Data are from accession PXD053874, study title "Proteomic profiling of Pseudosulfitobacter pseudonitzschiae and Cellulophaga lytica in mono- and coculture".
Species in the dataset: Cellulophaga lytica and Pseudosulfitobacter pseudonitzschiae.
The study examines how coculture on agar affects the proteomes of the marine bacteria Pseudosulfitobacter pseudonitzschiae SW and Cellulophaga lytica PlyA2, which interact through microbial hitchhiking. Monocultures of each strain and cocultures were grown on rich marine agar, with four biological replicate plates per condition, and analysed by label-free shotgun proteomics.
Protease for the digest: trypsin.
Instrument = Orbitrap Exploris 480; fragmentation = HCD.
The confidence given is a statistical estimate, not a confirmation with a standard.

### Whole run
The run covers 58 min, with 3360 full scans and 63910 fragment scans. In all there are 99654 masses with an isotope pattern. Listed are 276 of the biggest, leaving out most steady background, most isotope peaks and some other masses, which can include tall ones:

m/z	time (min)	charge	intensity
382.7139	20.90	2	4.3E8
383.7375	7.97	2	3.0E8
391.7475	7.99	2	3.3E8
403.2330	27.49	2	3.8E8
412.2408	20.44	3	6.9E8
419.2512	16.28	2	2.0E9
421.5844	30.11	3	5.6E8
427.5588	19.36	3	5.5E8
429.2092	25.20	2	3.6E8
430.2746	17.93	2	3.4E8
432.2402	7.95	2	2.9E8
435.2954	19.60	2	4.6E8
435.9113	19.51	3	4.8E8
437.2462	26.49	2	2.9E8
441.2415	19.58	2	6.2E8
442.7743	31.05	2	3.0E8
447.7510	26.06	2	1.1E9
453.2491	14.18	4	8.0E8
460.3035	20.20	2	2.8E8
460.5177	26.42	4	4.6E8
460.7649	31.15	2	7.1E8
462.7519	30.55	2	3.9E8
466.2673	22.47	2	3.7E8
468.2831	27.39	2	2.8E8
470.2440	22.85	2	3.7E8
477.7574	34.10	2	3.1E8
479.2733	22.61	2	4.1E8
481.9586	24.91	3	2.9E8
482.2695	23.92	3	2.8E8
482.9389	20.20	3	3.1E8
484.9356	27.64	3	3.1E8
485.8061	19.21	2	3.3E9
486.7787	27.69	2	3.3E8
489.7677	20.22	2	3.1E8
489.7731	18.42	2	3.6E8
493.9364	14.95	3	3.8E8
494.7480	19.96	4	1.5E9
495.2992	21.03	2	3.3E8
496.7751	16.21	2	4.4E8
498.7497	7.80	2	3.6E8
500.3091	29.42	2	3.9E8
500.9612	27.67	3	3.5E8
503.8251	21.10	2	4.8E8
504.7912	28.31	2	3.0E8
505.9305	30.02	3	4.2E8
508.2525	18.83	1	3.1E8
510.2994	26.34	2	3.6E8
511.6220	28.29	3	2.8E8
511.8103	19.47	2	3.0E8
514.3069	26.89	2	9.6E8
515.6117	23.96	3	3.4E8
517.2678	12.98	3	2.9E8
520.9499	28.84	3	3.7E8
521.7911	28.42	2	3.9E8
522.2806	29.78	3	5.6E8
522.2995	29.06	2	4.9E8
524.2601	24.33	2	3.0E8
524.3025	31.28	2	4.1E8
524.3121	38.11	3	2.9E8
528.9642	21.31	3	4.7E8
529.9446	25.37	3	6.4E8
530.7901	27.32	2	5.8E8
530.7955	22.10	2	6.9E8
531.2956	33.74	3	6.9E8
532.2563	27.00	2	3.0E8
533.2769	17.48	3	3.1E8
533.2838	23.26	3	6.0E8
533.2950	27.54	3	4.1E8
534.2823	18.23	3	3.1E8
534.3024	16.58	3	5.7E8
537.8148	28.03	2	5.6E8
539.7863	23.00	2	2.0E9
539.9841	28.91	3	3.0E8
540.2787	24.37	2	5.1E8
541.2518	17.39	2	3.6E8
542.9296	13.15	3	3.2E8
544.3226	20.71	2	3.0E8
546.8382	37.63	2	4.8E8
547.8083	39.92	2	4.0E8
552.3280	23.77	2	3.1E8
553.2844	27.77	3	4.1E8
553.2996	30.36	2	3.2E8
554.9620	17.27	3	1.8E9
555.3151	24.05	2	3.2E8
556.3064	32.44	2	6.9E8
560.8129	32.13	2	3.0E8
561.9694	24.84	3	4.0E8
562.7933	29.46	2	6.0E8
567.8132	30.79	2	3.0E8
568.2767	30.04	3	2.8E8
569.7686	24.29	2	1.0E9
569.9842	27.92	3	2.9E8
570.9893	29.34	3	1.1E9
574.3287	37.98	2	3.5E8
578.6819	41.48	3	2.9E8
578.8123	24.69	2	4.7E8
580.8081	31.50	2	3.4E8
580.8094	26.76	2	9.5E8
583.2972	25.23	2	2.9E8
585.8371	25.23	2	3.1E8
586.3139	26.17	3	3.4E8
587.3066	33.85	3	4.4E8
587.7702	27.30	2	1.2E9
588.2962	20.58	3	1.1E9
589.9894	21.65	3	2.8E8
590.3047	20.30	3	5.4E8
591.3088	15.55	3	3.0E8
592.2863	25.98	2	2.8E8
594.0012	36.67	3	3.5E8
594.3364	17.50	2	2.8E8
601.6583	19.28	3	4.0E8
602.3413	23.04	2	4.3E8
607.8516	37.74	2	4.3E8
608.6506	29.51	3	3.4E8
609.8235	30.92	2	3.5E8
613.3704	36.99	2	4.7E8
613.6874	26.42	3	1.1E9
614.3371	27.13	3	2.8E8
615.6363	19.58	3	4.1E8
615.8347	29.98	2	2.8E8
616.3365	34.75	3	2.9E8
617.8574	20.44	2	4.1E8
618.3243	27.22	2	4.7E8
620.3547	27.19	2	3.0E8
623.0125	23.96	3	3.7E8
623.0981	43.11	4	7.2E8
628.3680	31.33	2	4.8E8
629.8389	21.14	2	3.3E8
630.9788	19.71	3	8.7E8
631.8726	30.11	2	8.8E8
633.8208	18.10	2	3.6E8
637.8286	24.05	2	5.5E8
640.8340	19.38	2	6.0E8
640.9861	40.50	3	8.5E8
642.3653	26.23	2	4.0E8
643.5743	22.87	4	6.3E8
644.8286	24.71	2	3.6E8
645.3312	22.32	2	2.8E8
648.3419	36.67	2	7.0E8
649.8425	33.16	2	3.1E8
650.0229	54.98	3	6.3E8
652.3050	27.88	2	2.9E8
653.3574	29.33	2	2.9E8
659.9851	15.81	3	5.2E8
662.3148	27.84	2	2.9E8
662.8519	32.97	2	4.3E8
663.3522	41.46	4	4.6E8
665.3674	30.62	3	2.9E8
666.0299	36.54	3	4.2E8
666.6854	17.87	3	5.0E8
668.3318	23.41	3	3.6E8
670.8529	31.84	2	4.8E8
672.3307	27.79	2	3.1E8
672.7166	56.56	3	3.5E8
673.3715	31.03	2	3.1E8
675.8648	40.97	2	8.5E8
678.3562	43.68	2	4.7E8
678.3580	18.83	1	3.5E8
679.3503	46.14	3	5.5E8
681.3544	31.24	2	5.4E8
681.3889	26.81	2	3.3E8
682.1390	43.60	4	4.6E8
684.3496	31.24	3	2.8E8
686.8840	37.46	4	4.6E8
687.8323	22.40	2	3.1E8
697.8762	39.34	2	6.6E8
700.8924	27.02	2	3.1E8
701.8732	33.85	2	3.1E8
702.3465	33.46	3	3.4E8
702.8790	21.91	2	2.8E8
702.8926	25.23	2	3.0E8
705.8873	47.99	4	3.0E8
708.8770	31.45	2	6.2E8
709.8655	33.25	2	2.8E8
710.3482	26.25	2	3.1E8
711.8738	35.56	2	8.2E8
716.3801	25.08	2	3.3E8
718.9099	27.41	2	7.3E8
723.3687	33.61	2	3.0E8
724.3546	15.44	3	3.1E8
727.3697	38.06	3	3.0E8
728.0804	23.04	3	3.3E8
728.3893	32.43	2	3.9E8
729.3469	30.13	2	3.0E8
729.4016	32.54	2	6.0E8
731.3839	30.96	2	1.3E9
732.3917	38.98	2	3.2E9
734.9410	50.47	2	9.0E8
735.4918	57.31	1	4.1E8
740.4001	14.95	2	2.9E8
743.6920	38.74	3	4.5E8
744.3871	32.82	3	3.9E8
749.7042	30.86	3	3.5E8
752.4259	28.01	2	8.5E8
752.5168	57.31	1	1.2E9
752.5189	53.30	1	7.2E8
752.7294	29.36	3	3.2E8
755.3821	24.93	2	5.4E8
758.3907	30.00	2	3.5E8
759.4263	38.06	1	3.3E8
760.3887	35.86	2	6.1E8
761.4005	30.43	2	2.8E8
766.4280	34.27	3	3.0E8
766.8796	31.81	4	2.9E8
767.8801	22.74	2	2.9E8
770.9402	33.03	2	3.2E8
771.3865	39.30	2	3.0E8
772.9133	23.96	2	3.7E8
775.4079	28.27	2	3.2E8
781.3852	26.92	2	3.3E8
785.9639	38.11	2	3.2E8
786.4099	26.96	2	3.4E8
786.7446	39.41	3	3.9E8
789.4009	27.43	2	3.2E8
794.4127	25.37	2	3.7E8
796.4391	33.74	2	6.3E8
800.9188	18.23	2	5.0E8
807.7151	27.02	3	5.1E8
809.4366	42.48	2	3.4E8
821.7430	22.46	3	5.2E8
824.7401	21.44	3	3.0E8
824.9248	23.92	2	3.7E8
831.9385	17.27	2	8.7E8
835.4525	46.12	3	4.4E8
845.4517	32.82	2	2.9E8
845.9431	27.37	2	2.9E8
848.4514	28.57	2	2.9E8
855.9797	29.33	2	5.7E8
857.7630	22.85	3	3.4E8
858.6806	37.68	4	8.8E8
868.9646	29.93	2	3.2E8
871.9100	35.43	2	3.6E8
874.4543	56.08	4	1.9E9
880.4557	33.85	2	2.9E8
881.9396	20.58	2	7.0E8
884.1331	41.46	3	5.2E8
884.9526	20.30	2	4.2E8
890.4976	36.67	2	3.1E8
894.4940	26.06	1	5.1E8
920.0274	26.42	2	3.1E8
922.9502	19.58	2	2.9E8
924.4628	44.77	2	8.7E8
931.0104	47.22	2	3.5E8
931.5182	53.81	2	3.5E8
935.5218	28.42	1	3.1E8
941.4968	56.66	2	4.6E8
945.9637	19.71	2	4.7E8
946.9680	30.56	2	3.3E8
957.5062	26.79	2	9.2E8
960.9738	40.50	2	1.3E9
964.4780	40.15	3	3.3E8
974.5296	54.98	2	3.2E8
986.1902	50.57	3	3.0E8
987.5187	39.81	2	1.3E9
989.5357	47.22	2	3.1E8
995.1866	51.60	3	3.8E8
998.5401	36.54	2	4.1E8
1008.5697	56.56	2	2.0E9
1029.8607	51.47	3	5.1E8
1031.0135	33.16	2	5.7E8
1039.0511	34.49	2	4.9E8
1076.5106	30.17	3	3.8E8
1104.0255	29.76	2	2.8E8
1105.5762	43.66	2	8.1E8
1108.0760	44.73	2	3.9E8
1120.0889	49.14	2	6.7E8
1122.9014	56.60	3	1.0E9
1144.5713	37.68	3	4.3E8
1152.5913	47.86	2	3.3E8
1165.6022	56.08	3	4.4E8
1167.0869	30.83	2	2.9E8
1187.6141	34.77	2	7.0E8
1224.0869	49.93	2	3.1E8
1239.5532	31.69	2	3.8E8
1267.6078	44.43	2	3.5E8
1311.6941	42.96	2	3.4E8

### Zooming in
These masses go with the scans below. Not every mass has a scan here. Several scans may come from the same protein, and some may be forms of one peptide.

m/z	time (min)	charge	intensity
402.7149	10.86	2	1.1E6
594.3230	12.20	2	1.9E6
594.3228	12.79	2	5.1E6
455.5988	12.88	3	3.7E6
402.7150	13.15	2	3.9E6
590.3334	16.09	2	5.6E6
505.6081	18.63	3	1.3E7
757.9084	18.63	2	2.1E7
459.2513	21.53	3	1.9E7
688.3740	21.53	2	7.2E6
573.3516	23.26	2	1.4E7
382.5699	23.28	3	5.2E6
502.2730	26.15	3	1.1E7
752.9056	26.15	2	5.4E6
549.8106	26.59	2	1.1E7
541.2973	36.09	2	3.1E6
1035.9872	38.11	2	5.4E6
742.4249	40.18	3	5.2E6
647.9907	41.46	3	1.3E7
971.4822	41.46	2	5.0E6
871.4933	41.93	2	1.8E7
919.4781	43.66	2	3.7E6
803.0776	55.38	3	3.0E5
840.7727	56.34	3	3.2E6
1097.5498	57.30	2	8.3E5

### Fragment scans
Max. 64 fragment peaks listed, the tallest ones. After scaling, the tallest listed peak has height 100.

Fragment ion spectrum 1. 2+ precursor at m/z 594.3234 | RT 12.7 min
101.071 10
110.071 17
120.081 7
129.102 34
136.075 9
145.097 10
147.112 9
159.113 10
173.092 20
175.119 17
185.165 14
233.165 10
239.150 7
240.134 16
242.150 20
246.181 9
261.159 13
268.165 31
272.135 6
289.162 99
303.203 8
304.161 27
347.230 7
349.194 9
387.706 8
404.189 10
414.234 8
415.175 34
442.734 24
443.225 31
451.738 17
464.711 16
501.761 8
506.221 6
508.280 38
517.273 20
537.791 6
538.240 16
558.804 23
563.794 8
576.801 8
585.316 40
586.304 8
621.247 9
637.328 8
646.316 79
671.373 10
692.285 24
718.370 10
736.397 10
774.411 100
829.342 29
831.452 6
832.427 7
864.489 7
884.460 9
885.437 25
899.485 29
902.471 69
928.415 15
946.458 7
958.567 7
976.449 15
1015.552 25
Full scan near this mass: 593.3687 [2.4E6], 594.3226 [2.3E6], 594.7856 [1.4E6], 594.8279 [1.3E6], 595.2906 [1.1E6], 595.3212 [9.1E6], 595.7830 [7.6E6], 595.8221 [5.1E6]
ID: ATIQKELDNR, probability 99%
Source protein: UDP-glucose 6-dehydrogenase (Celly_2639, F0R9W1)
Annotation:
mz,ion
101.071,imm(Q)
145.097,a2+
173.092,b2+
175.119,y1+
242.150,internal IQ
268.165,b3-H2O+
272.135,y2-NH3+
289.162,y2+
387.706,y6++
404.189,y3+
414.234,b4+
442.734,y7-H2O++
443.225,y7-NH3++
451.738,y7++
508.280,y8++
517.273,y4+
558.804,y9++
585.316,precursor-H2O++
646.316,y5+
671.373,b6+
774.411,y6+
884.460,y7-H2O+
885.437,y7-NH3+
899.485,b8+
902.471,y7+
1015.552,y8+
Further peaks fit a co-eluting peptide: IFVHADSDER (2+, m/z 594.79): b2+ 261.159, y2+ 304.161, y4+ 506.221, y5+ 621.247, y6+ 692.285, y7+ 829.342, y8+ 928.415

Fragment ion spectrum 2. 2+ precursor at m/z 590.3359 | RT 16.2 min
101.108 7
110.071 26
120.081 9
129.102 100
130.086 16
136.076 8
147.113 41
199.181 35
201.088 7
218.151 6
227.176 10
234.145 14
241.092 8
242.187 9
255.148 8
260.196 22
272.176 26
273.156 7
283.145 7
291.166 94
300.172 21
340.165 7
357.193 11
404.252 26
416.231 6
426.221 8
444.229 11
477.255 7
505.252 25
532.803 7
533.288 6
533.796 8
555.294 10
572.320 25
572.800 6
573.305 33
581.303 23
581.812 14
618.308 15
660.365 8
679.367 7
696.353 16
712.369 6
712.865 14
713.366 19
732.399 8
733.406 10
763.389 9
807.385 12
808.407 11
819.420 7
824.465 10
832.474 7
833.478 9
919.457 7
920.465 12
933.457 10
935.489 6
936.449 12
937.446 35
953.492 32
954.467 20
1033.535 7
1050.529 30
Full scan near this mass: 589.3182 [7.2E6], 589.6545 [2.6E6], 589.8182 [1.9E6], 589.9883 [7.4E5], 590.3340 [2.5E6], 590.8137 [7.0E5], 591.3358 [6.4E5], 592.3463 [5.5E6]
ID: IIEKYGTDLK, probability 99%
Source protein: UDP-glucose 6-dehydrogenase (Celly_2639, F0R9W1)
Annotation:
mz,ion
101.108,imm(K)
129.102,y1-H2O+
130.086,y1-NH3+
136.076,imm(Y)
147.113,y1+
199.181,a2+
227.176,b2+
242.187,y2-H2O+
260.196,y2+
340.165,y6-NH3++
477.255,y8++
533.288,y5+
533.796,y9++
581.812,precursor-NH3++
696.353,y6+
824.465,y7+
920.465,b8+
935.489,y8-H2O+
936.449,y8-NH3+
953.492,y8+

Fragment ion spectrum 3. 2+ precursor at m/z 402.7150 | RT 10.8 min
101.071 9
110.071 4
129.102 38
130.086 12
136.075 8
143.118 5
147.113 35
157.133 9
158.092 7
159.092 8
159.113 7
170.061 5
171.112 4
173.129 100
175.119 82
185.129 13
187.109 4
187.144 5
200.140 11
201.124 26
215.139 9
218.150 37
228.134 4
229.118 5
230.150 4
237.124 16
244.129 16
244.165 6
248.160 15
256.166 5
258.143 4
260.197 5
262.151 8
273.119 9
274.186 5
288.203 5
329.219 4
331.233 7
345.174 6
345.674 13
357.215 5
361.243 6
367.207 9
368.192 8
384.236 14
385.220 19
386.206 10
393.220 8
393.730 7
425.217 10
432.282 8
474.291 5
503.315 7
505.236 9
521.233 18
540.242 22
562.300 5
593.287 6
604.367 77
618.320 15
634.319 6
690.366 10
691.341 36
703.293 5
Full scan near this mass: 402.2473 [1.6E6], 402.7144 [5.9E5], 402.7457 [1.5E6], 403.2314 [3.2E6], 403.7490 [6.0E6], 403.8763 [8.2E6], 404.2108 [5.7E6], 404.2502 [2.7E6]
ID: IGIGSDSR, probability 80%
Source protein: UDP-glucose 6-dehydrogenase (Celly_2639, F0R9W1), if the peptide is right
Annotation:
mz,ion
143.118,a2+
158.092,y1-NH3+
171.112,b2+
175.119,y1+
262.151,y2+
521.233,y5+
634.319,y6+
691.341,y7+

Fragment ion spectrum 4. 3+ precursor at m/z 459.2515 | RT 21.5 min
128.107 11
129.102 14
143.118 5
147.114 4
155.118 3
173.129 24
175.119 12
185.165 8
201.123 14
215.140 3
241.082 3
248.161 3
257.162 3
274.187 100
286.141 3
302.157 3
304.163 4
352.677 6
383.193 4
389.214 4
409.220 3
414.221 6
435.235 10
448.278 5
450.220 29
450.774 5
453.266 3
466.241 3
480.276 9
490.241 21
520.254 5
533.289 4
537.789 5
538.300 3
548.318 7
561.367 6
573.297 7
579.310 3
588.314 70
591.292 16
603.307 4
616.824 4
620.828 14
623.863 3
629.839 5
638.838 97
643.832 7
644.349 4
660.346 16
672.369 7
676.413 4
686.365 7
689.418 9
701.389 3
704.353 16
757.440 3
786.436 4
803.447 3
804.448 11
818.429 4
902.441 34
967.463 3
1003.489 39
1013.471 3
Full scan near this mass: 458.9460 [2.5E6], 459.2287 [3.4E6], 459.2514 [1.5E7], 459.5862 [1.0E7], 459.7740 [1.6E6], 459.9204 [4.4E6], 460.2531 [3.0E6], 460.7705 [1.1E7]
ID: VTTDRVIAMDVR, probability 99%
Source protein: UDP-glucose 6-dehydrogenase (Celly_2639, F0R9W1)
Annotation:
mz,ion
173.129,a2+
175.119,y1+
201.123,b2+
257.162,y2-NH3+
274.187,y2+
389.214,y3+
480.276,y8++
520.254,y4+
537.789,y9++
573.297,b5+
579.310,y10-H2O++
588.314,y10++
591.292,y5+
629.839,y11-H2O++
638.838,y11++
672.369,b6+
686.365,y6-H2O+
803.447,y7+

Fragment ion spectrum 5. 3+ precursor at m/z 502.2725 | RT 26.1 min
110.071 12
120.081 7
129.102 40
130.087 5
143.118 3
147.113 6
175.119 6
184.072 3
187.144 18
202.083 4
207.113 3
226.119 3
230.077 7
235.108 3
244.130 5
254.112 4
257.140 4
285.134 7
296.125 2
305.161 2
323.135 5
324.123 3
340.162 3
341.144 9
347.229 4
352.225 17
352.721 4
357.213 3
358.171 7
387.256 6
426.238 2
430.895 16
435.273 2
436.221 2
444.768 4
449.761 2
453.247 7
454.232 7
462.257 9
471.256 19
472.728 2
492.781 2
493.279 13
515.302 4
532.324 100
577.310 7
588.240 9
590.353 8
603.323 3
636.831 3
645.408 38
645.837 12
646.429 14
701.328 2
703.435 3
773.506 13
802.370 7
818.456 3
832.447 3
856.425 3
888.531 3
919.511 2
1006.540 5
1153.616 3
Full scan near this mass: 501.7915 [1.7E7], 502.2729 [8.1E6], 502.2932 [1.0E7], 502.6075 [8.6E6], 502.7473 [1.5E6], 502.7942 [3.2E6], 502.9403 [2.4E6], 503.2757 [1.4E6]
ID: TLHFSTDLKDSLK, probability 99%
Source protein: UDP-glucose 6-dehydrogenase (Celly_2639, F0R9W1)
Annotation:
mz,ion
110.071,imm(H)
120.081,imm(F)
129.102,y1-H2O+
130.087,y1-NH3+
147.113,y1+
187.144,a2+
347.229,y3+
352.225,y6++
357.213,internal DLK
430.895,y11+++
462.257,y4+
577.310,y10++
590.353,y5+
636.831,y11-H2O++
645.837,y11++
703.435,y6+
802.370,b7+
818.456,y7+
919.511,y8+
1006.540,y9+
1153.616,y10+
Further peaks fit a co-eluting peptide: NDKLPLFR (2+, m/z 501.79): y1+ 175.119, b2+ 230.077, b3+ 358.171, y3+ 435.273, b4+ 471.256, y4+ 532.324, y5+ 645.408, y6+ 773.506, y7+ 888.531

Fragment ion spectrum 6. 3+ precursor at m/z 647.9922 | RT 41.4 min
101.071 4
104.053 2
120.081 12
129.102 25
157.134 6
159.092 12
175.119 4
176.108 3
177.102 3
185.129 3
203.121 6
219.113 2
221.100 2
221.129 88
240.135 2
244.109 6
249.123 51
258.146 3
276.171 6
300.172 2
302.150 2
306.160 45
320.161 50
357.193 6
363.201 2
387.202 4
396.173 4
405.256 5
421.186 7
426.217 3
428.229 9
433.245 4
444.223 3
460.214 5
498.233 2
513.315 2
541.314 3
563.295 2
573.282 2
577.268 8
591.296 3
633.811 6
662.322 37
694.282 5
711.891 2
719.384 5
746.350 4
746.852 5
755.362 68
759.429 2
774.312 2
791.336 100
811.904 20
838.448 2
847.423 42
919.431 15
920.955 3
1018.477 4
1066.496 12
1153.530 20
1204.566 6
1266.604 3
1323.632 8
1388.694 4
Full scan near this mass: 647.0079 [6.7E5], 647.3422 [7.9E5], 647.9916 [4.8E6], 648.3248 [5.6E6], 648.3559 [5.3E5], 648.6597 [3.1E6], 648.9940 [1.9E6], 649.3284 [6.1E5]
ID: TFAIWGLSFKPGTDDMR, probability 99%
Source protein: UDP-glucose 6-dehydrogenase (Celly_2639, F0R9W1)
Annotation:
mz,ion
104.053,imm(M)
120.081,imm(F)
157.134,internal AI-CO
159.092,imm(W)
175.119,y1+
185.129,internal AI
219.113,internal FA
221.129,a2+
240.135,internal GLS-H2O
244.109,internal WG
249.123,b2+
258.146,internal GLS
276.171,internal FK
300.172,internal IW
302.150,b3-H2O+
306.160,y2+
320.161,b3+
357.193,internal IWG
363.201,internal SFK
396.173,y7++
421.186,y3+
428.229,internal AIWG
433.245,b4+
444.223,internal WGLS
460.214,y8++
577.268,y10++
633.811,y11++
662.322,y12++
694.282,y6+
746.350,y13-H2O++
746.852,y13-NH3++
755.362,y13++
774.312,y7-NH3+
791.336,y7+
811.904,y14++
847.423,y15++
919.431,y8+
920.955,y16++
1066.496,y9+
1153.530,y10+
1266.604,y11+
1323.632,y12+

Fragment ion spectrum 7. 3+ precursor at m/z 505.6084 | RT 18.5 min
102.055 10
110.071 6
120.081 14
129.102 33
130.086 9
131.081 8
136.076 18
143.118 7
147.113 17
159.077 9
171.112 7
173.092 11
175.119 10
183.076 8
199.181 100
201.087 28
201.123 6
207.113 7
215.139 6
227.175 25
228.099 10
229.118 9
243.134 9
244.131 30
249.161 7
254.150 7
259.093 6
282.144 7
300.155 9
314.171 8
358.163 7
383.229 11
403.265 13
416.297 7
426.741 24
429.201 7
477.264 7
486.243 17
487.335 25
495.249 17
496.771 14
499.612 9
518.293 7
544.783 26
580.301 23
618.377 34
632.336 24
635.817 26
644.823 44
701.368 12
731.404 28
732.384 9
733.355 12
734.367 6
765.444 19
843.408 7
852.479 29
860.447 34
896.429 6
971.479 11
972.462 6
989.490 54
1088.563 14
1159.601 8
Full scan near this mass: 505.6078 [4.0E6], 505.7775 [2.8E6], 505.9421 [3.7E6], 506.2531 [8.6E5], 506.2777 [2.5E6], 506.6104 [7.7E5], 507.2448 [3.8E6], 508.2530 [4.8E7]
ID: LIEAVEEVNDKQK, probability 99%
Source protein: UDP-glucose 6-dehydrogenase (Celly_2639, F0R9W1)
Annotation:
mz,ion
102.055,imm(E)
129.102,y1-H2O+
130.086,y1-NH3+
143.118,internal AV-CO
147.113,y1+
171.112,internal AV
173.092,internal EA-CO
183.076,internal EA-H2O
199.181,a2+
201.087,internal EA
201.123,internal VE-CO
215.139,internal IE-CO
227.175,b2+
229.118,internal VE
243.134,internal IE
244.131,internal DK
259.093,internal EE
282.144,internal EAV-H2O
300.155,internal EAV
314.171,internal IEA
358.163,internal VEE
403.265,y3+
429.201,internal EAVE
486.243,y8-H2O++
495.249,y8++
518.293,y4+
544.783,y9++
580.301,y10++
632.336,y5+
635.817,y11-H2O++
644.823,y11++
701.368,y12++
731.404,y6+
860.447,y7+
971.479,y8-H2O+
972.462,y8-NH3+
989.490,y8+
1088.563,y9+
1159.601,y10+

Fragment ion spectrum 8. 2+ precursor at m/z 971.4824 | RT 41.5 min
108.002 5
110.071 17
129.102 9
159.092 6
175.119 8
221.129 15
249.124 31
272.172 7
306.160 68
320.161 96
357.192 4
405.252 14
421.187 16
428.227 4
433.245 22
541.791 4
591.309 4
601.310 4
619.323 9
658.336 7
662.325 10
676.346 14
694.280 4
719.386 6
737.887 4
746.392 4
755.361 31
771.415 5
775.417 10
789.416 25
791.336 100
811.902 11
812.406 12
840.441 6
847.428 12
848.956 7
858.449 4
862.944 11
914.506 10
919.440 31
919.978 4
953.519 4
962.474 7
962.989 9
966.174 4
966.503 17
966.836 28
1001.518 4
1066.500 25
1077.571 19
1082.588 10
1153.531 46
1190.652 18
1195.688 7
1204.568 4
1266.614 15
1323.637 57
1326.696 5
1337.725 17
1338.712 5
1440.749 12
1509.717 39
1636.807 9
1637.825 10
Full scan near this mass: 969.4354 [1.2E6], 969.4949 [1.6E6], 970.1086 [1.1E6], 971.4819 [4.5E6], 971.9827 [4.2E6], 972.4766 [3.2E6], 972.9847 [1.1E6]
Same neutral mass as scan 6, in a different charge state and at about the same time. Recurring here: scan 6's y9+, y10+, y11+, y12+, y12++, y13++, y14++ and y15++.
ID: TFAIWGLSFKPGTDDMR, probability 99%
Source protein: UDP-glucose 6-dehydrogenase (Celly_2639, F0R9W1)
Annotation:
mz,ion
159.092,imm(W)
175.119,y1+
221.129,a2+
249.124,b2+
306.160,y2+
320.161,b3+
357.192,internal IWG
405.252,a4+
421.187,y3+
428.227,internal AIWG
433.245,b4+
601.310,b5-H2O+
619.323,b5+
658.336,b6-H2O+
662.325,y12++
676.346,b6+
694.280,y6+
755.361,y13++
771.415,b7-H2O+
791.336,y7+
811.902,y14++
812.406,y14++ isotope
847.428,y15++
858.449,b8-H2O+
962.474,precursor-H2O++
1066.500,y9+
1153.531,y10+
1266.614,y11+
1323.637,y12+
1509.717,y13+
1636.807,b15+
Further peaks fit a co-eluting peptide: VILRDENLELMNHFLYNNTLSIPR (3+, m/z 972.18): y2+ 272.172, y8+ 914.506, y9+ 1077.571, b9+ 1082.588, y10+ 1190.652, y11+ 1337.725, b12+ 1440.749

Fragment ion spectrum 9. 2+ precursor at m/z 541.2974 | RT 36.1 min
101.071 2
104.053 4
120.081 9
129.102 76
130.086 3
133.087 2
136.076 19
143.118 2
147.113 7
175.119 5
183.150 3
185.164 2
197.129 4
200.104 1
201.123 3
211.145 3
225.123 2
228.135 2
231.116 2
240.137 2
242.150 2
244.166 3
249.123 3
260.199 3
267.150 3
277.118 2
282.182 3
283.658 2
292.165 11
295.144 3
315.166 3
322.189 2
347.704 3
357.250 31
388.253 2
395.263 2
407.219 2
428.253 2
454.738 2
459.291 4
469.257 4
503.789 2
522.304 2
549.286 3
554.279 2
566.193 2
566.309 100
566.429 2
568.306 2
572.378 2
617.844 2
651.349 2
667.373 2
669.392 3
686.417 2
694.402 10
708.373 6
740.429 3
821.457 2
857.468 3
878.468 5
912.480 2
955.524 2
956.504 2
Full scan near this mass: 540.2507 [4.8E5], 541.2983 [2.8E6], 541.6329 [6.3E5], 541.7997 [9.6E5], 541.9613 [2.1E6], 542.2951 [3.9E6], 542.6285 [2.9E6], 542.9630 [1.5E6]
ID: [Gln->pyro-Glu]-QLYKPFFR, probability 99%
Source protein: UDP-glucose 6-dehydrogenase (Celly_2639, F0R9W1)
Annotation:
mz,ion
101.071,imm(Q)
120.081,imm(F)
136.076,imm(Y)
175.119,y1+
197.129,a2+
225.123,b2+
267.150,internal FF-CO
283.658,y4++
292.165,internal YK
295.144,internal FF
322.189,y2+
347.704,y5++
469.257,y3+
549.286,y4-NH3+
566.309,y4+
694.402,y5+
857.468,y6+

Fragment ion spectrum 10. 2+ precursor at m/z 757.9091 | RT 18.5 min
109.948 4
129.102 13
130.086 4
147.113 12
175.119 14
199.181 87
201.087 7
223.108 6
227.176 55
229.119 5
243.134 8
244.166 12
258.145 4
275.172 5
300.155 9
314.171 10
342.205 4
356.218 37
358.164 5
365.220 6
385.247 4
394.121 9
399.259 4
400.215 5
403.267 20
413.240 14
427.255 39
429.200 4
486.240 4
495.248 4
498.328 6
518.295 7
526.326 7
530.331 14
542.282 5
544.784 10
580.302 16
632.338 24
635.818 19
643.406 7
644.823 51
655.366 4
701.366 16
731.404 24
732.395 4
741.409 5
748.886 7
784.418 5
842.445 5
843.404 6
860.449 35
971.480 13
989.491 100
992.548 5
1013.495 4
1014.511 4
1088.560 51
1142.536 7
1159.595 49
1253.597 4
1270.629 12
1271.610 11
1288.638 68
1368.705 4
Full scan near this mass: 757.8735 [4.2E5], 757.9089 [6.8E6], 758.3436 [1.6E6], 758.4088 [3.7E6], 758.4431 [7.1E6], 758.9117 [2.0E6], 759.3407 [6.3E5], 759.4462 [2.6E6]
The same neutral mass as scan 7, in a different charge state and at about the same time. Recurring here: scan 7's y8+, y8++, y9+, y9++, y10+, y10++, y11++ and y12++.
ID: LIEAVEEVNDKQK, probability 99%
Source protein: UDP-glucose 6-dehydrogenase (Celly_2639, F0R9W1)
Annotation:
mz,ion
129.102,y1-H2O+
130.086,y1-NH3+
147.113,y1+
199.181,a2+
201.087,internal EA
227.176,b2+
229.119,internal VE
243.134,internal IE
258.145,y2-NH3+
275.172,y2+
300.155,internal EAV
314.171,internal IEA
356.218,b3+
358.164,internal VEE
399.259,a4+
403.267,y3+
413.240,internal IEAV
427.255,b4+
429.200,internal EAVE
486.240,y8-H2O++
495.248,y8++
498.328,a5+
518.295,y4+
526.326,b5+
544.784,y9++
580.302,y10++
632.338,y5+
635.818,y11-H2O++
644.823,y11++
655.366,b6+
701.366,y12++
731.404,y6+
842.445,y7-H2O+
860.449,y7+
971.480,y8-H2O+
989.491,y8+
1088.560,y9+
1159.595,y10+
1270.629,y11-H2O+
1271.610,y11-NH3+
1288.638,y11+
1368.705,b12+

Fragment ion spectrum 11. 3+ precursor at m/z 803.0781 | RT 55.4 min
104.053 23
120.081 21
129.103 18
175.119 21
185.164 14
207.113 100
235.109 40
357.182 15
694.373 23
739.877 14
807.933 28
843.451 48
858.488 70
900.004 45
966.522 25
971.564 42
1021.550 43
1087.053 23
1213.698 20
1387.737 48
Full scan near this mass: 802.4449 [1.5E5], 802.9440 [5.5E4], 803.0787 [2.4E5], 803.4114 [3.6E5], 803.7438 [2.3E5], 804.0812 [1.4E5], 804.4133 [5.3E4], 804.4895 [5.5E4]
ID: SFMNEIANIC[+71.0371]EIIGADVNKVR, probability 90%
Source protein: UDP-glucose 6-dehydrogenase (Celly_2639, F0R9W1)
Annotation:
mz,ion
104.053,imm(M)
120.081,imm(F)
175.119,y1+
207.113,a2+
235.109,b2+
694.373,y12++
807.933,y14++
843.451,y15++
858.488,y8+
900.004,y16++
971.564,y9+
1021.550,y18++
1087.053,y19++
1213.698,y11+
1387.737,y12+

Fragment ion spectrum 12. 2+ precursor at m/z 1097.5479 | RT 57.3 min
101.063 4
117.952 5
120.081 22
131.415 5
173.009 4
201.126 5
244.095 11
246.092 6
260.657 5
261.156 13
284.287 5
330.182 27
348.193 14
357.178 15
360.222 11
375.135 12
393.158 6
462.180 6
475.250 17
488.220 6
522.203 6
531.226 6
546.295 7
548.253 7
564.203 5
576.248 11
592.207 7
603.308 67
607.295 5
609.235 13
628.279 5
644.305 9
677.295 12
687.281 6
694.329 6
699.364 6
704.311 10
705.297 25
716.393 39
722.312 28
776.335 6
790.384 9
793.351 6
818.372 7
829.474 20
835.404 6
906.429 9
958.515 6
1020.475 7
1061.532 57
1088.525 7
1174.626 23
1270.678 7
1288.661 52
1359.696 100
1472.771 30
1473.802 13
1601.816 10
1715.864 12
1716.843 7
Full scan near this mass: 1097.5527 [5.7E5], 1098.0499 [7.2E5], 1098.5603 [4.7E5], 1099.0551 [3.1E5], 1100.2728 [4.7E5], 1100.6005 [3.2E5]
ID: ISFMNEIANICEIIGADVNK, probability 90%
Source protein: UDP-glucose 6-dehydrogenase (Celly_2639, F0R9W1)
Annotation:
mz,ion
120.081,imm(F)
201.126,b2+
244.095,internal NE
246.092,internal MN
261.156,y2+
330.182,b3-H2O+
348.193,b3+
357.178,internal NEI
360.222,y3+
375.135,internal MNE
393.158,internal FMN
475.250,y4+
488.220,internal MNEI
522.203,internal FMNE
546.295,y5+
576.248,b5-NH3+
603.308,y6+
699.364,y7-NH3+
704.311,b6-H2O+
705.297,b6-NH3+
716.393,y7+
722.312,b6+
818.372,b7-NH3+
829.474,y8+
835.404,b7+
906.429,b8+
958.515,y9+
1020.475,b9+
1061.532,y10+
1088.525,precursor-H2O++
1174.626,y11+
1288.661,y12+
1359.696,y13+
1472.771,y14+
1601.816,y15+
1715.864,y16+

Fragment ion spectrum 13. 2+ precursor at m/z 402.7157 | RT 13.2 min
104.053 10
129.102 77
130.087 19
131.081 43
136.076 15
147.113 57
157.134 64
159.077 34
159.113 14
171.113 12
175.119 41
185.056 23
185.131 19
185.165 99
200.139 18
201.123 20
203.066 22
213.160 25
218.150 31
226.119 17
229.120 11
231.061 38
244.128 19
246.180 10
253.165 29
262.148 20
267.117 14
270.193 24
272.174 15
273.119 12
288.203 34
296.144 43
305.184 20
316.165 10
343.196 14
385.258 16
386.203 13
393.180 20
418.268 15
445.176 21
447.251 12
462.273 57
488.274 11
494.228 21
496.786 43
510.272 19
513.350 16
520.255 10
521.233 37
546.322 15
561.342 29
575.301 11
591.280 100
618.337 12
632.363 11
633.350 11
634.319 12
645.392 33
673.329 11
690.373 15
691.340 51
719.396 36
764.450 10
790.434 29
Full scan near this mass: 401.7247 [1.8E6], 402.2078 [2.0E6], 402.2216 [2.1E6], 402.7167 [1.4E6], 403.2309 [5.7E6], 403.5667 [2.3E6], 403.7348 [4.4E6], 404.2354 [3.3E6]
ID: IGIGSDSR, probability 85%
Source protein: UDP-glucose 6-dehydrogenase (Celly_2639, F0R9W1)
Annotation:
mz,ion
171.113,b2+
175.119,y1+
262.148,y2+
521.233,y5+
634.319,y6+
673.329,y7-H2O+
691.340,y7+

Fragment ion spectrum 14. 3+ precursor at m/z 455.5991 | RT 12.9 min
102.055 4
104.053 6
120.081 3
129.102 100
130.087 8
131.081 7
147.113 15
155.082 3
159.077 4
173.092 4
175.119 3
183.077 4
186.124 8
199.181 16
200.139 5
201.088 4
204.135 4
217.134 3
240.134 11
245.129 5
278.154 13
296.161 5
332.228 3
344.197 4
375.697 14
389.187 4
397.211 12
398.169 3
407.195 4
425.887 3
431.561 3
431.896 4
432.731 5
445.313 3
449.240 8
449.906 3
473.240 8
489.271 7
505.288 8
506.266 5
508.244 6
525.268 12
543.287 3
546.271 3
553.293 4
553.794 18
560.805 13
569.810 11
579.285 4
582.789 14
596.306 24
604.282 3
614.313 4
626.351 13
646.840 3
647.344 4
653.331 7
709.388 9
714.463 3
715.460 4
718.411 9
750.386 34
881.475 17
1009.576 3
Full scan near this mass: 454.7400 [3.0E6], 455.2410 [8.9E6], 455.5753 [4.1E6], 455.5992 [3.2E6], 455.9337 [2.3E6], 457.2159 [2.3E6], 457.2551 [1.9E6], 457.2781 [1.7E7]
Against scan 2, the neutral mass is about 185.12 Da heavier. The peaks in common include that scan's y1+. Shifted by that mass, divided by the ion's charge: that scan's y2+ to 445.313 (y4+ here), y5+ to 718.411 (y7+ here), y6+ to 881.475 (y8+ here), y7+ to 1009.576 (y9+ here), y8++ to 569.810 (y10++ here).
ID: IIEKYGTDLKGK, probability 99%
Source protein: UDP-glucose 6-dehydrogenase (Celly_2639, F0R9W1)
Annotation:
mz,ion
102.055,imm(E)
129.102,y1-H2O+
130.087,y1-NH3+
147.113,y1+
186.124,y2-H2O+
199.181,a2+
204.135,y2+
332.228,y3+
432.731,y8-NH3++
445.313,y4+
505.288,y9++
560.805,y10-H2O++
569.810,y10++
626.351,y11++
718.411,y7+
881.475,y8+
1009.576,y9+

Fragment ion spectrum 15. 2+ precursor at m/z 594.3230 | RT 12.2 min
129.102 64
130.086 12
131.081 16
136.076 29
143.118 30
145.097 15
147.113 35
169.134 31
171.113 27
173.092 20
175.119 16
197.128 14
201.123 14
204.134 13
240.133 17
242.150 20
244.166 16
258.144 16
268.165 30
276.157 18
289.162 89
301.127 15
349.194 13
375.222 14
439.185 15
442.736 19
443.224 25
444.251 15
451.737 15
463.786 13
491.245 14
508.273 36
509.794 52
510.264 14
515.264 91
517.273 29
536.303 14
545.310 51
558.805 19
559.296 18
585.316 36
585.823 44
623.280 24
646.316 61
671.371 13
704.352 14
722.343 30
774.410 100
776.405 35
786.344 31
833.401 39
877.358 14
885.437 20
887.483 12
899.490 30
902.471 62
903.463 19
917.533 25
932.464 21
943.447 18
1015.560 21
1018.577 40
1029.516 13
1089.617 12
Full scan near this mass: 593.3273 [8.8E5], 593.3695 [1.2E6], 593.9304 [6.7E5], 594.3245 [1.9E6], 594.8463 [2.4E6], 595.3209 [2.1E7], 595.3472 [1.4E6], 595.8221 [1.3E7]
The same precursor as scan 1. Shared peaks include scan 1's y2+, y4+, y5+, y6+, y7+, y7++, y8+ and y9++.
ID: ATIQKELDNR, probability 99%
Source protein: UDP-glucose 6-dehydrogenase (Celly_2639, F0R9W1)
Annotation:
mz,ion
145.097,a2+
173.092,b2+
175.119,y1+
268.165,b3-H2O+
289.162,y2+
442.736,y7-H2O++
443.224,y7-NH3++
451.737,y7++
517.273,y4+
558.805,y9++
585.316,precursor-H2O++
585.823,precursor-H2O++ isotope
646.316,y5+
671.371,b6+
774.410,y6+
885.437,y7-NH3+
899.490,b8+
902.471,y7+
1015.560,y8+
Further peaks fit a co-eluting peptide: VATSDKIVVEK (2+, m/z 594.85): y1+ 147.113, b2+ 171.113, y2+ 276.157, y3+ 375.222, y8+ 917.533, y9+ 1018.577, y10+ 1089.617

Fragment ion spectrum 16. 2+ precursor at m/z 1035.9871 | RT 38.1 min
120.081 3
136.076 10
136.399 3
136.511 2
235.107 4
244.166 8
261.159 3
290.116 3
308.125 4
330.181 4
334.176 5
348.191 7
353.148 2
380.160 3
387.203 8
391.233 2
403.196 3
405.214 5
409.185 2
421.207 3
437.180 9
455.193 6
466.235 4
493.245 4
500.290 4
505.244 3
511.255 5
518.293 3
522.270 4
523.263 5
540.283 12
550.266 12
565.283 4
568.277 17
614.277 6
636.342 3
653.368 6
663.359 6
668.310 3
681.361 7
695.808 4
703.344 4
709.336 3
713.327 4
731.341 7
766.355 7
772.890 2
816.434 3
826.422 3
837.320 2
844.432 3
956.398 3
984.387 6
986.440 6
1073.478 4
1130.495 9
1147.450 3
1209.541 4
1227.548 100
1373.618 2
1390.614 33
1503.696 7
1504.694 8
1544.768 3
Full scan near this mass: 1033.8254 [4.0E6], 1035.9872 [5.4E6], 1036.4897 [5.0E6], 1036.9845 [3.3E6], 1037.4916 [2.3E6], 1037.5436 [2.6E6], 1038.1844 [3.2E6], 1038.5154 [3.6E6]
ID: IGYSFIYPGSGYGGSC[+71.0371]FPK, probability 90%
Source protein: UDP-glucose 6-dehydrogenase (Celly_2639, F0R9W1)
Annotation:
mz,ion
120.081,imm(F)
136.076,imm(Y)
235.107,internal SF
244.166,y2+
261.159,internal FI
290.116,internal GYS-H2O
308.125,internal GYS
330.181,internal SFI-H2O
334.176,b3+
348.191,internal SFI
391.233,y3+
403.196,b4-H2O+
421.207,b4+
455.193,internal GYSF
511.255,internal YSFI
540.283,a5+
550.266,b5-H2O+
565.283,y4+
568.277,b5+
614.277,y12++
653.368,a6+
681.361,b6+
695.808,y13++
709.336,y6+
766.355,y7+
816.434,a7+
826.422,b7-H2O+
844.432,b7+
986.440,y9+
1073.478,y10+
1130.495,y11+
1209.541,y12-H2O+
1227.548,y12+
1390.614,y13+
1503.696,y14+
1504.694,y14+ isotope

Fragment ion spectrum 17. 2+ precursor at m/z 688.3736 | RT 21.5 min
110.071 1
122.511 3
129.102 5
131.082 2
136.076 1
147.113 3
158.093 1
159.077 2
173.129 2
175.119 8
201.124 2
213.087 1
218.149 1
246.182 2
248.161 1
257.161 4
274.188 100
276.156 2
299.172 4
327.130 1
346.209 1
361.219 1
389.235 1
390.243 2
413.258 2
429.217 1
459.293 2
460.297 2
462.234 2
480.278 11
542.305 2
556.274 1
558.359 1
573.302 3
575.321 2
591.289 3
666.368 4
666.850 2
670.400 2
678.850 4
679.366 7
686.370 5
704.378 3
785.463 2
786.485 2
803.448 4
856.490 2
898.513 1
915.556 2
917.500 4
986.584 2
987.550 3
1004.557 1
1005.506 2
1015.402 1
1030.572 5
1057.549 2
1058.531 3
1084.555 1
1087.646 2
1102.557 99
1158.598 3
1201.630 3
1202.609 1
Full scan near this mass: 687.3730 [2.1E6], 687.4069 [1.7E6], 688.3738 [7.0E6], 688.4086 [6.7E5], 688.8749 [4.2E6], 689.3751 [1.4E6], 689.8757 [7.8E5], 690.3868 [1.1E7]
Same neutral mass as scan 4, at another charge and at about the same time. Shared peaks include scan 4's b2+, b5+, y1+, y2+, y5+, y7+ and y8++.
ID: VTTDRVIAMDVR, probability 99%
Source protein: UDP-glucose 6-dehydrogenase (Celly_2639, F0R9W1)
Annotation:
mz,ion
158.093,y1-NH3+
173.129,a2+
175.119,y1+
201.124,b2+
257.161,y2-NH3+
274.188,y2+
480.278,y8++
556.274,b5-NH3+
573.302,b5+
591.289,y5+
679.366,precursor-H2O++
686.370,y6-H2O+
704.378,y6+
803.448,y7+
856.490,b8+
1057.549,y9-NH3+
1084.555,b10-H2O+
1102.557,b10+
1158.598,y10-NH3+
1201.630,b11+

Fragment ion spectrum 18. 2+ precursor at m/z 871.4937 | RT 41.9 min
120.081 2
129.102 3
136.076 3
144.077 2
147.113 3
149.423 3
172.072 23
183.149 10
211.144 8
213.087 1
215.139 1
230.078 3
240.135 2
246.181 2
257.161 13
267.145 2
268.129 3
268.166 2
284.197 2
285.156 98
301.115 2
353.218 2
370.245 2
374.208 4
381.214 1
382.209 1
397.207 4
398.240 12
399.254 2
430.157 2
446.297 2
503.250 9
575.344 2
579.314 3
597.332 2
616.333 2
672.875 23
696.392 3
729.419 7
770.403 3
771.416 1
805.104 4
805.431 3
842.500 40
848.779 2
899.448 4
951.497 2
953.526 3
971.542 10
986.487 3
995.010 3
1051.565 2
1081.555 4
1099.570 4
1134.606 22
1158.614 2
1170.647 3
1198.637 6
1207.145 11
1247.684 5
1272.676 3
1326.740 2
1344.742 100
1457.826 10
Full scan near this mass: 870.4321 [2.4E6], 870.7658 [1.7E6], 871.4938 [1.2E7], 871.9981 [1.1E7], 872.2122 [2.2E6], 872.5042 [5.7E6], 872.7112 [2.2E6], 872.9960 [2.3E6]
ID: NGIIPIYEPGLESIVK, probability 99%
Source protein: UDP-glucose 6-dehydrogenase (Celly_2639, F0R9W1)
Annotation:
mz,ion
129.102,y1-H2O+
136.076,imm(Y)
144.077,a2+
147.113,y1+
172.072,b2+
183.149,internal IP-CO
211.144,internal IP
246.181,y2+
257.161,a3+
267.145,b3-H2O+
268.129,b3-NH3+
268.166,internal PGL
284.197,internal GII
285.156,b3+
370.245,a4+
374.208,internal PIY
381.214,b4-NH3+
397.207,internal EPGL
398.240,b4+
446.297,y4+
503.250,internal PIYE
575.344,y5+
672.875,y12++
729.419,y13++
842.500,y8+
953.526,y9-H2O+
971.542,y9+
1134.606,y10+
1247.684,y11+
1326.740,y12-H2O+
1344.742,y12+
1457.826,y13+

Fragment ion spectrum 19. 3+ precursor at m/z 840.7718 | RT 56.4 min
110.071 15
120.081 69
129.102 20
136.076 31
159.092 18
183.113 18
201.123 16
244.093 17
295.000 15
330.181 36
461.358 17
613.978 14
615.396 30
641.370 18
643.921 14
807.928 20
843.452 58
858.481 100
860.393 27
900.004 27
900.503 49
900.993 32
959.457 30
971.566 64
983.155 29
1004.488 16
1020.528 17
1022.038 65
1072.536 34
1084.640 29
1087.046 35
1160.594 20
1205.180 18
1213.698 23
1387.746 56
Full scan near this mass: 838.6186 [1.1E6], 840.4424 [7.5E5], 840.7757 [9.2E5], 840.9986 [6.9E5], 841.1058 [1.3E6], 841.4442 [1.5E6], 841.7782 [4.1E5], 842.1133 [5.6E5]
Against scan 11, the neutral mass is about 113.08 Da heavier. Recurring here: scan 11's y8+, y9+, y11+, y12+, y14++, y15++, y16++ and y19++.
ID: ISFMNEIANIC[+71.0371]EIIGADVNKVR, probability 90%
Source protein: UDP-glucose 6-dehydrogenase (Celly_2639, F0R9W1)
Annotation:
mz,ion
120.081,imm(F)
183.113,b2-H2O+
201.123,b2+
244.093,internal NE
330.181,b3-H2O+
615.396,y5+
807.928,y14++
843.452,y15++
858.481,y8+
900.004,y16++
900.503,y16++ isotope
971.566,y9+
1084.640,y10+
1087.046,y19++
1160.594,y20++
1213.698,y11+
1387.746,y12+

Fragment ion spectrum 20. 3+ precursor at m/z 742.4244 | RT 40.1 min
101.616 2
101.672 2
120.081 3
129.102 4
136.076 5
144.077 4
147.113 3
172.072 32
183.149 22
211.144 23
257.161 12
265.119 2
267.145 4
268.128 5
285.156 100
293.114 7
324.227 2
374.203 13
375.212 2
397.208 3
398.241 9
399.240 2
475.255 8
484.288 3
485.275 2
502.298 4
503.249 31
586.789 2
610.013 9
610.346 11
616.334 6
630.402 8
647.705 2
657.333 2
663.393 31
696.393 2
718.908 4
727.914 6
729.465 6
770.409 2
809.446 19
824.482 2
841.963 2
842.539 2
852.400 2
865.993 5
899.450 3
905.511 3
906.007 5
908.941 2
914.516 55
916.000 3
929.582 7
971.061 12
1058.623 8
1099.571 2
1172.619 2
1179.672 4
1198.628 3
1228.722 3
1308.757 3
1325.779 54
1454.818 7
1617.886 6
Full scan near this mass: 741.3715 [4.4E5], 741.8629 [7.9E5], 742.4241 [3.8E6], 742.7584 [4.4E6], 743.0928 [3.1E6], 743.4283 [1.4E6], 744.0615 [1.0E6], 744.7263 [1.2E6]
Compared with scan 18, this peptide measures about 483.28 Da heavier. Recurring here: scan 18's b2+, b3+, b4+ and y1+. Shifted by that mass: scan 18's y2+ to 729.465 (y6+ here), y4+ to 929.582 (y8+ here), y5+ to 1058.623 (y9+ here), y8+ to 1325.779 (y12+ here), y9+ to 1454.818 (y13+ here).
ID: NGIIPIYEPGLESIVKQNIK, probability 99%
Source protein: UDP-glucose 6-dehydrogenase (Celly_2639, F0R9W1)
Annotation:
mz,ion
129.102,y1-H2O+
136.076,imm(Y)
144.077,a2+
147.113,y1+
172.072,b2+
183.149,internal IP-CO
211.144,internal IP
257.161,a3+
265.119,internal YE-CO
267.145,b3-H2O+
268.128,b3-NH3+
285.156,b3+
293.114,internal YE
324.227,internal IIP
397.208,internal EPGL
398.241,b4+
484.288,y4-H2O+
485.275,y4-NH3+
502.298,y4+
503.249,internal PIYE
630.402,y5+
647.705,y17+++
663.393,y12++
718.908,y13-H2O++
727.914,y13++
729.465,y6+
809.446,y14++
842.539,y7+
865.993,y15++
905.511,y16-H2O++
906.007,y16-NH3++
914.516,y16++
929.582,y8+
971.061,y17++
1058.623,y9+
1228.722,y11+
1308.757,y12-NH3+
1325.779,y12+
1454.818,y13+
1617.886,y14+

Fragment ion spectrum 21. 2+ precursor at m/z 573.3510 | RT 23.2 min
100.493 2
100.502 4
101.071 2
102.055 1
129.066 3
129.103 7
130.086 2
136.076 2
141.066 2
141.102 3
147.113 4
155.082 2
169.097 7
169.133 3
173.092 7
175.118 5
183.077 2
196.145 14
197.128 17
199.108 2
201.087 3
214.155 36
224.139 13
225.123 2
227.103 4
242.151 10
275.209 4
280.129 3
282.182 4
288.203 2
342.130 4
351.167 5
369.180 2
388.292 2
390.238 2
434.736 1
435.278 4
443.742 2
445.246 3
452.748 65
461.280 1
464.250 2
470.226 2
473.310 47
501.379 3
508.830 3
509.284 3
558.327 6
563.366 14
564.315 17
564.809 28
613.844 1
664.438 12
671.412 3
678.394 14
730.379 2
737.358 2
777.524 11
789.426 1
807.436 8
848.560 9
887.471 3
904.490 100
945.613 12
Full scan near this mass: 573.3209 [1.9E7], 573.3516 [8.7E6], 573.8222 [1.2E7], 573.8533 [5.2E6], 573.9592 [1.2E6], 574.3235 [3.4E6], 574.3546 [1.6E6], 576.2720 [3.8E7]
ID: EAPAIYIIKK, probability 99%
Source protein: UDP-glucose 6-dehydrogenase (Celly_2639, F0R9W1)
Annotation:
mz,ion
102.055,a1+
129.103,y1-H2O+
130.086,y1-NH3+
136.076,imm(Y)
147.113,y1+
173.092,a2+
183.077,b2-H2O+
201.087,b2+
275.209,y2+
280.129,b3-H2O+
282.182,internal PAI
351.167,b4-H2O+
369.180,b4+
388.292,y3+
390.238,internal IYI
445.246,internal PAIY
461.280,internal AIYI
464.250,b5-H2O+
473.310,y8++
501.379,y4+
508.830,y9++
558.327,internal PAIYI
664.438,y5+
671.412,internal PAIYII
777.524,y6+
848.560,y7+
945.613,y8+
Further peaks fit a co-eluting peptide: QLPEDKFLR (2+, m/z 573.32): y1+ 175.118, b2+ 242.151, y2+ 288.203, y4+ 563.366, y5+ 678.394, y6+ 807.436, y7+ 904.490

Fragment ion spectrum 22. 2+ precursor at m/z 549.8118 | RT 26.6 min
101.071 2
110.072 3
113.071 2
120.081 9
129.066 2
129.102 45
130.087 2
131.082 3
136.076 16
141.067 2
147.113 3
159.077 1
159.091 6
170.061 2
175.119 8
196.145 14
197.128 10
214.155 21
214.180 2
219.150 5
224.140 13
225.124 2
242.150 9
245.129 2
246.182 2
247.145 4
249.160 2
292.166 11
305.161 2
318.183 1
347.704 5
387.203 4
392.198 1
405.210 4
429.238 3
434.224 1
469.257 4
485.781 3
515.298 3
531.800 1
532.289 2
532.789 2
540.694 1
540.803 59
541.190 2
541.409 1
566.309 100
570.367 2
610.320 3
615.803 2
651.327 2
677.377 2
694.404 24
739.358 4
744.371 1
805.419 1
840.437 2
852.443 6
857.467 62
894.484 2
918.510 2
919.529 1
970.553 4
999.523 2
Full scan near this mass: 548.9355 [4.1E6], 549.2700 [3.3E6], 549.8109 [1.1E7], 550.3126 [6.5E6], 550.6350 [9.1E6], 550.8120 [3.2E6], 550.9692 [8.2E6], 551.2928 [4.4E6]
Against scan 9, this peptide measures about 17.03 Da heavier. Recurring here: that scan's y1+, y3+, y4+, y5+, y5++ and y6+. Shifted by that mass: that scan's b2+ to 242.150.
ID: QLYKPFFR, probability 99%
Source protein: UDP-glucose 6-dehydrogenase (Celly_2639, F0R9W1)
Annotation:
mz,ion
101.071,a1+
120.081,imm(F)
136.076,imm(Y)
175.119,y1+
214.155,a2+
224.140,b2-H2O+
225.124,b2-NH3+
242.150,b2+
245.129,internal PF
292.166,internal YK
305.161,y2-NH3+
347.704,y5++
387.203,b3-H2O+
392.198,internal PFF
405.210,b3+
429.238,y6++
469.257,y3+
485.781,y7++
515.298,b4-H2O+
540.803,precursor-H2O++
566.309,y4+
677.377,y5-NH3+
694.404,y5+
840.437,y6-NH3+
857.467,y6+
970.553,y7+

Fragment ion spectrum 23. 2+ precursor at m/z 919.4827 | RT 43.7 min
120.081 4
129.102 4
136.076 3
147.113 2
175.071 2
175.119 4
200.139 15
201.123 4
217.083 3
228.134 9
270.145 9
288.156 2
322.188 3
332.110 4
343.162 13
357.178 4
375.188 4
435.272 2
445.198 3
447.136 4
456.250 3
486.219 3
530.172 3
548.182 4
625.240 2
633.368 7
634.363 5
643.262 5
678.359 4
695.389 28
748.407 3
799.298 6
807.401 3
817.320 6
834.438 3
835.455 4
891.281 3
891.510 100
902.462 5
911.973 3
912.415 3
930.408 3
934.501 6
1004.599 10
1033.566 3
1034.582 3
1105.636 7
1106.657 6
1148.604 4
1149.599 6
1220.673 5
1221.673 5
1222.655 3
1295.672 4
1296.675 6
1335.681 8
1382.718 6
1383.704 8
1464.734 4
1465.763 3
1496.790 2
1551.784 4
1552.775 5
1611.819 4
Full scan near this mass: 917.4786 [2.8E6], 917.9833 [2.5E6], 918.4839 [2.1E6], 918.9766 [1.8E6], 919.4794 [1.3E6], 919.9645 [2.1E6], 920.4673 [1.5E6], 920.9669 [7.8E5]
ID: NIDLSFDVVSN[Deamidated]PEFLK, probability 35%; NIDLSFDVVSNPEFLK as its M+1 isotope, probability 25%
Source protein: UDP-glucose 6-dehydrogenase (Celly_2639, F0R9W1), if the peptide is right
Annotation (best match):
mz,ion
120.081,imm(F)
129.102,y1-H2O+
147.113,y1+
200.139,a2+
228.134,b2+
343.162,b3+
456.250,b4+
633.368,y5+
748.407,y6+
934.501,y8+
1033.566,y9+
1148.604,y10+
1295.672,y11+
1382.718,y12+

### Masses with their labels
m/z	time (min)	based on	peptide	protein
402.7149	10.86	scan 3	IGIGSDSR (uncertain)	UDP-glucose 6-dehydrogenase (F0R9W1), if the peptide is right
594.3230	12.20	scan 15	ATIQKELDNR	UDP-glucose 6-dehydrogenase (F0R9W1)
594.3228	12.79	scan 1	ATIQKELDNR	UDP-glucose 6-dehydrogenase (F0R9W1)
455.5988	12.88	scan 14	IIEKYGTDLKGK	UDP-glucose 6-dehydrogenase (F0R9W1)
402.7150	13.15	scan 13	IGIGSDSR	UDP-glucose 6-dehydrogenase (F0R9W1)
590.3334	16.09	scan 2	IIEKYGTDLK	UDP-glucose 6-dehydrogenase (F0R9W1)
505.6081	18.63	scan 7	LIEAVEEVNDKQK	UDP-glucose 6-dehydrogenase (F0R9W1)
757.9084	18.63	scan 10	LIEAVEEVNDKQK	UDP-glucose 6-dehydrogenase (F0R9W1)
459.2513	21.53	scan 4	VTTDRVIAMDVR	UDP-glucose 6-dehydrogenase (F0R9W1)
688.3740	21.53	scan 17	VTTDRVIAMDVR	UDP-glucose 6-dehydrogenase (F0R9W1)
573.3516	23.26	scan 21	EAPAIYIIKK	UDP-glucose 6-dehydrogenase (F0R9W1)
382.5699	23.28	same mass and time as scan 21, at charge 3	EAPAIYIIKK	UDP-glucose 6-dehydrogenase (F0R9W1)
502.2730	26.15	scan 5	TLHFSTDLKDSLK	UDP-glucose 6-dehydrogenase (F0R9W1)
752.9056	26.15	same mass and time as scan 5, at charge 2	TLHFSTDLKDSLK	UDP-glucose 6-dehydrogenase (F0R9W1)
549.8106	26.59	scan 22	QLYKPFFR	UDP-glucose 6-dehydrogenase (F0R9W1)
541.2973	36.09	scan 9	[Gln->pyro-Glu]-QLYKPFFR	UDP-glucose 6-dehydrogenase (F0R9W1)
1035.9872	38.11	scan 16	IGYSFIYPGSGYGGSC[+71.0371]FPK	UDP-glucose 6-dehydrogenase (F0R9W1)
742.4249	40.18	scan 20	NGIIPIYEPGLESIVKQNIK	UDP-glucose 6-dehydrogenase (F0R9W1)
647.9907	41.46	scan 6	TFAIWGLSFKPGTDDMR	UDP-glucose 6-dehydrogenase (F0R9W1)
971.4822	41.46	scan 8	TFAIWGLSFKPGTDDMR	UDP-glucose 6-dehydrogenase (F0R9W1)
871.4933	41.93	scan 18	NGIIPIYEPGLESIVK	UDP-glucose 6-dehydrogenase (F0R9W1)
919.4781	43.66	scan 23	NIDLSFDVVSN[Deamidated]PEFLK (only a guess)	UDP-glucose 6-dehydrogenase (F0R9W1), if the peptide is right
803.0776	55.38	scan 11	SFMNEIANIC[+71.0371]EIIGADVNKVR	UDP-glucose 6-dehydrogenase (F0R9W1)
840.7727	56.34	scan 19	ISFMNEIANIC[+71.0371]EIIGADVNKVR	UDP-glucose 6-dehydrogenase (F0R9W1)
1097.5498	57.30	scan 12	ISFMNEIANICEIIGADVNK	UDP-glucose 6-dehydrogenase (F0R9W1)

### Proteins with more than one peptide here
- Scans 1, 2, 4, 5, 6, 7, 8, 9, 10, 11, 12, 13, 14, 15, 16, 17, 18, 19, 20, 21 and 22: 16 peptides of UDP-glucose 6-dehydrogenase (Celly_2639, F0R9W1). These scans cover residues 41-60, 63-75, 132-141, 186-205, 222-270, 288-300 and 307-345 of its 444 residues. Scans 3 and 23 may belong here too.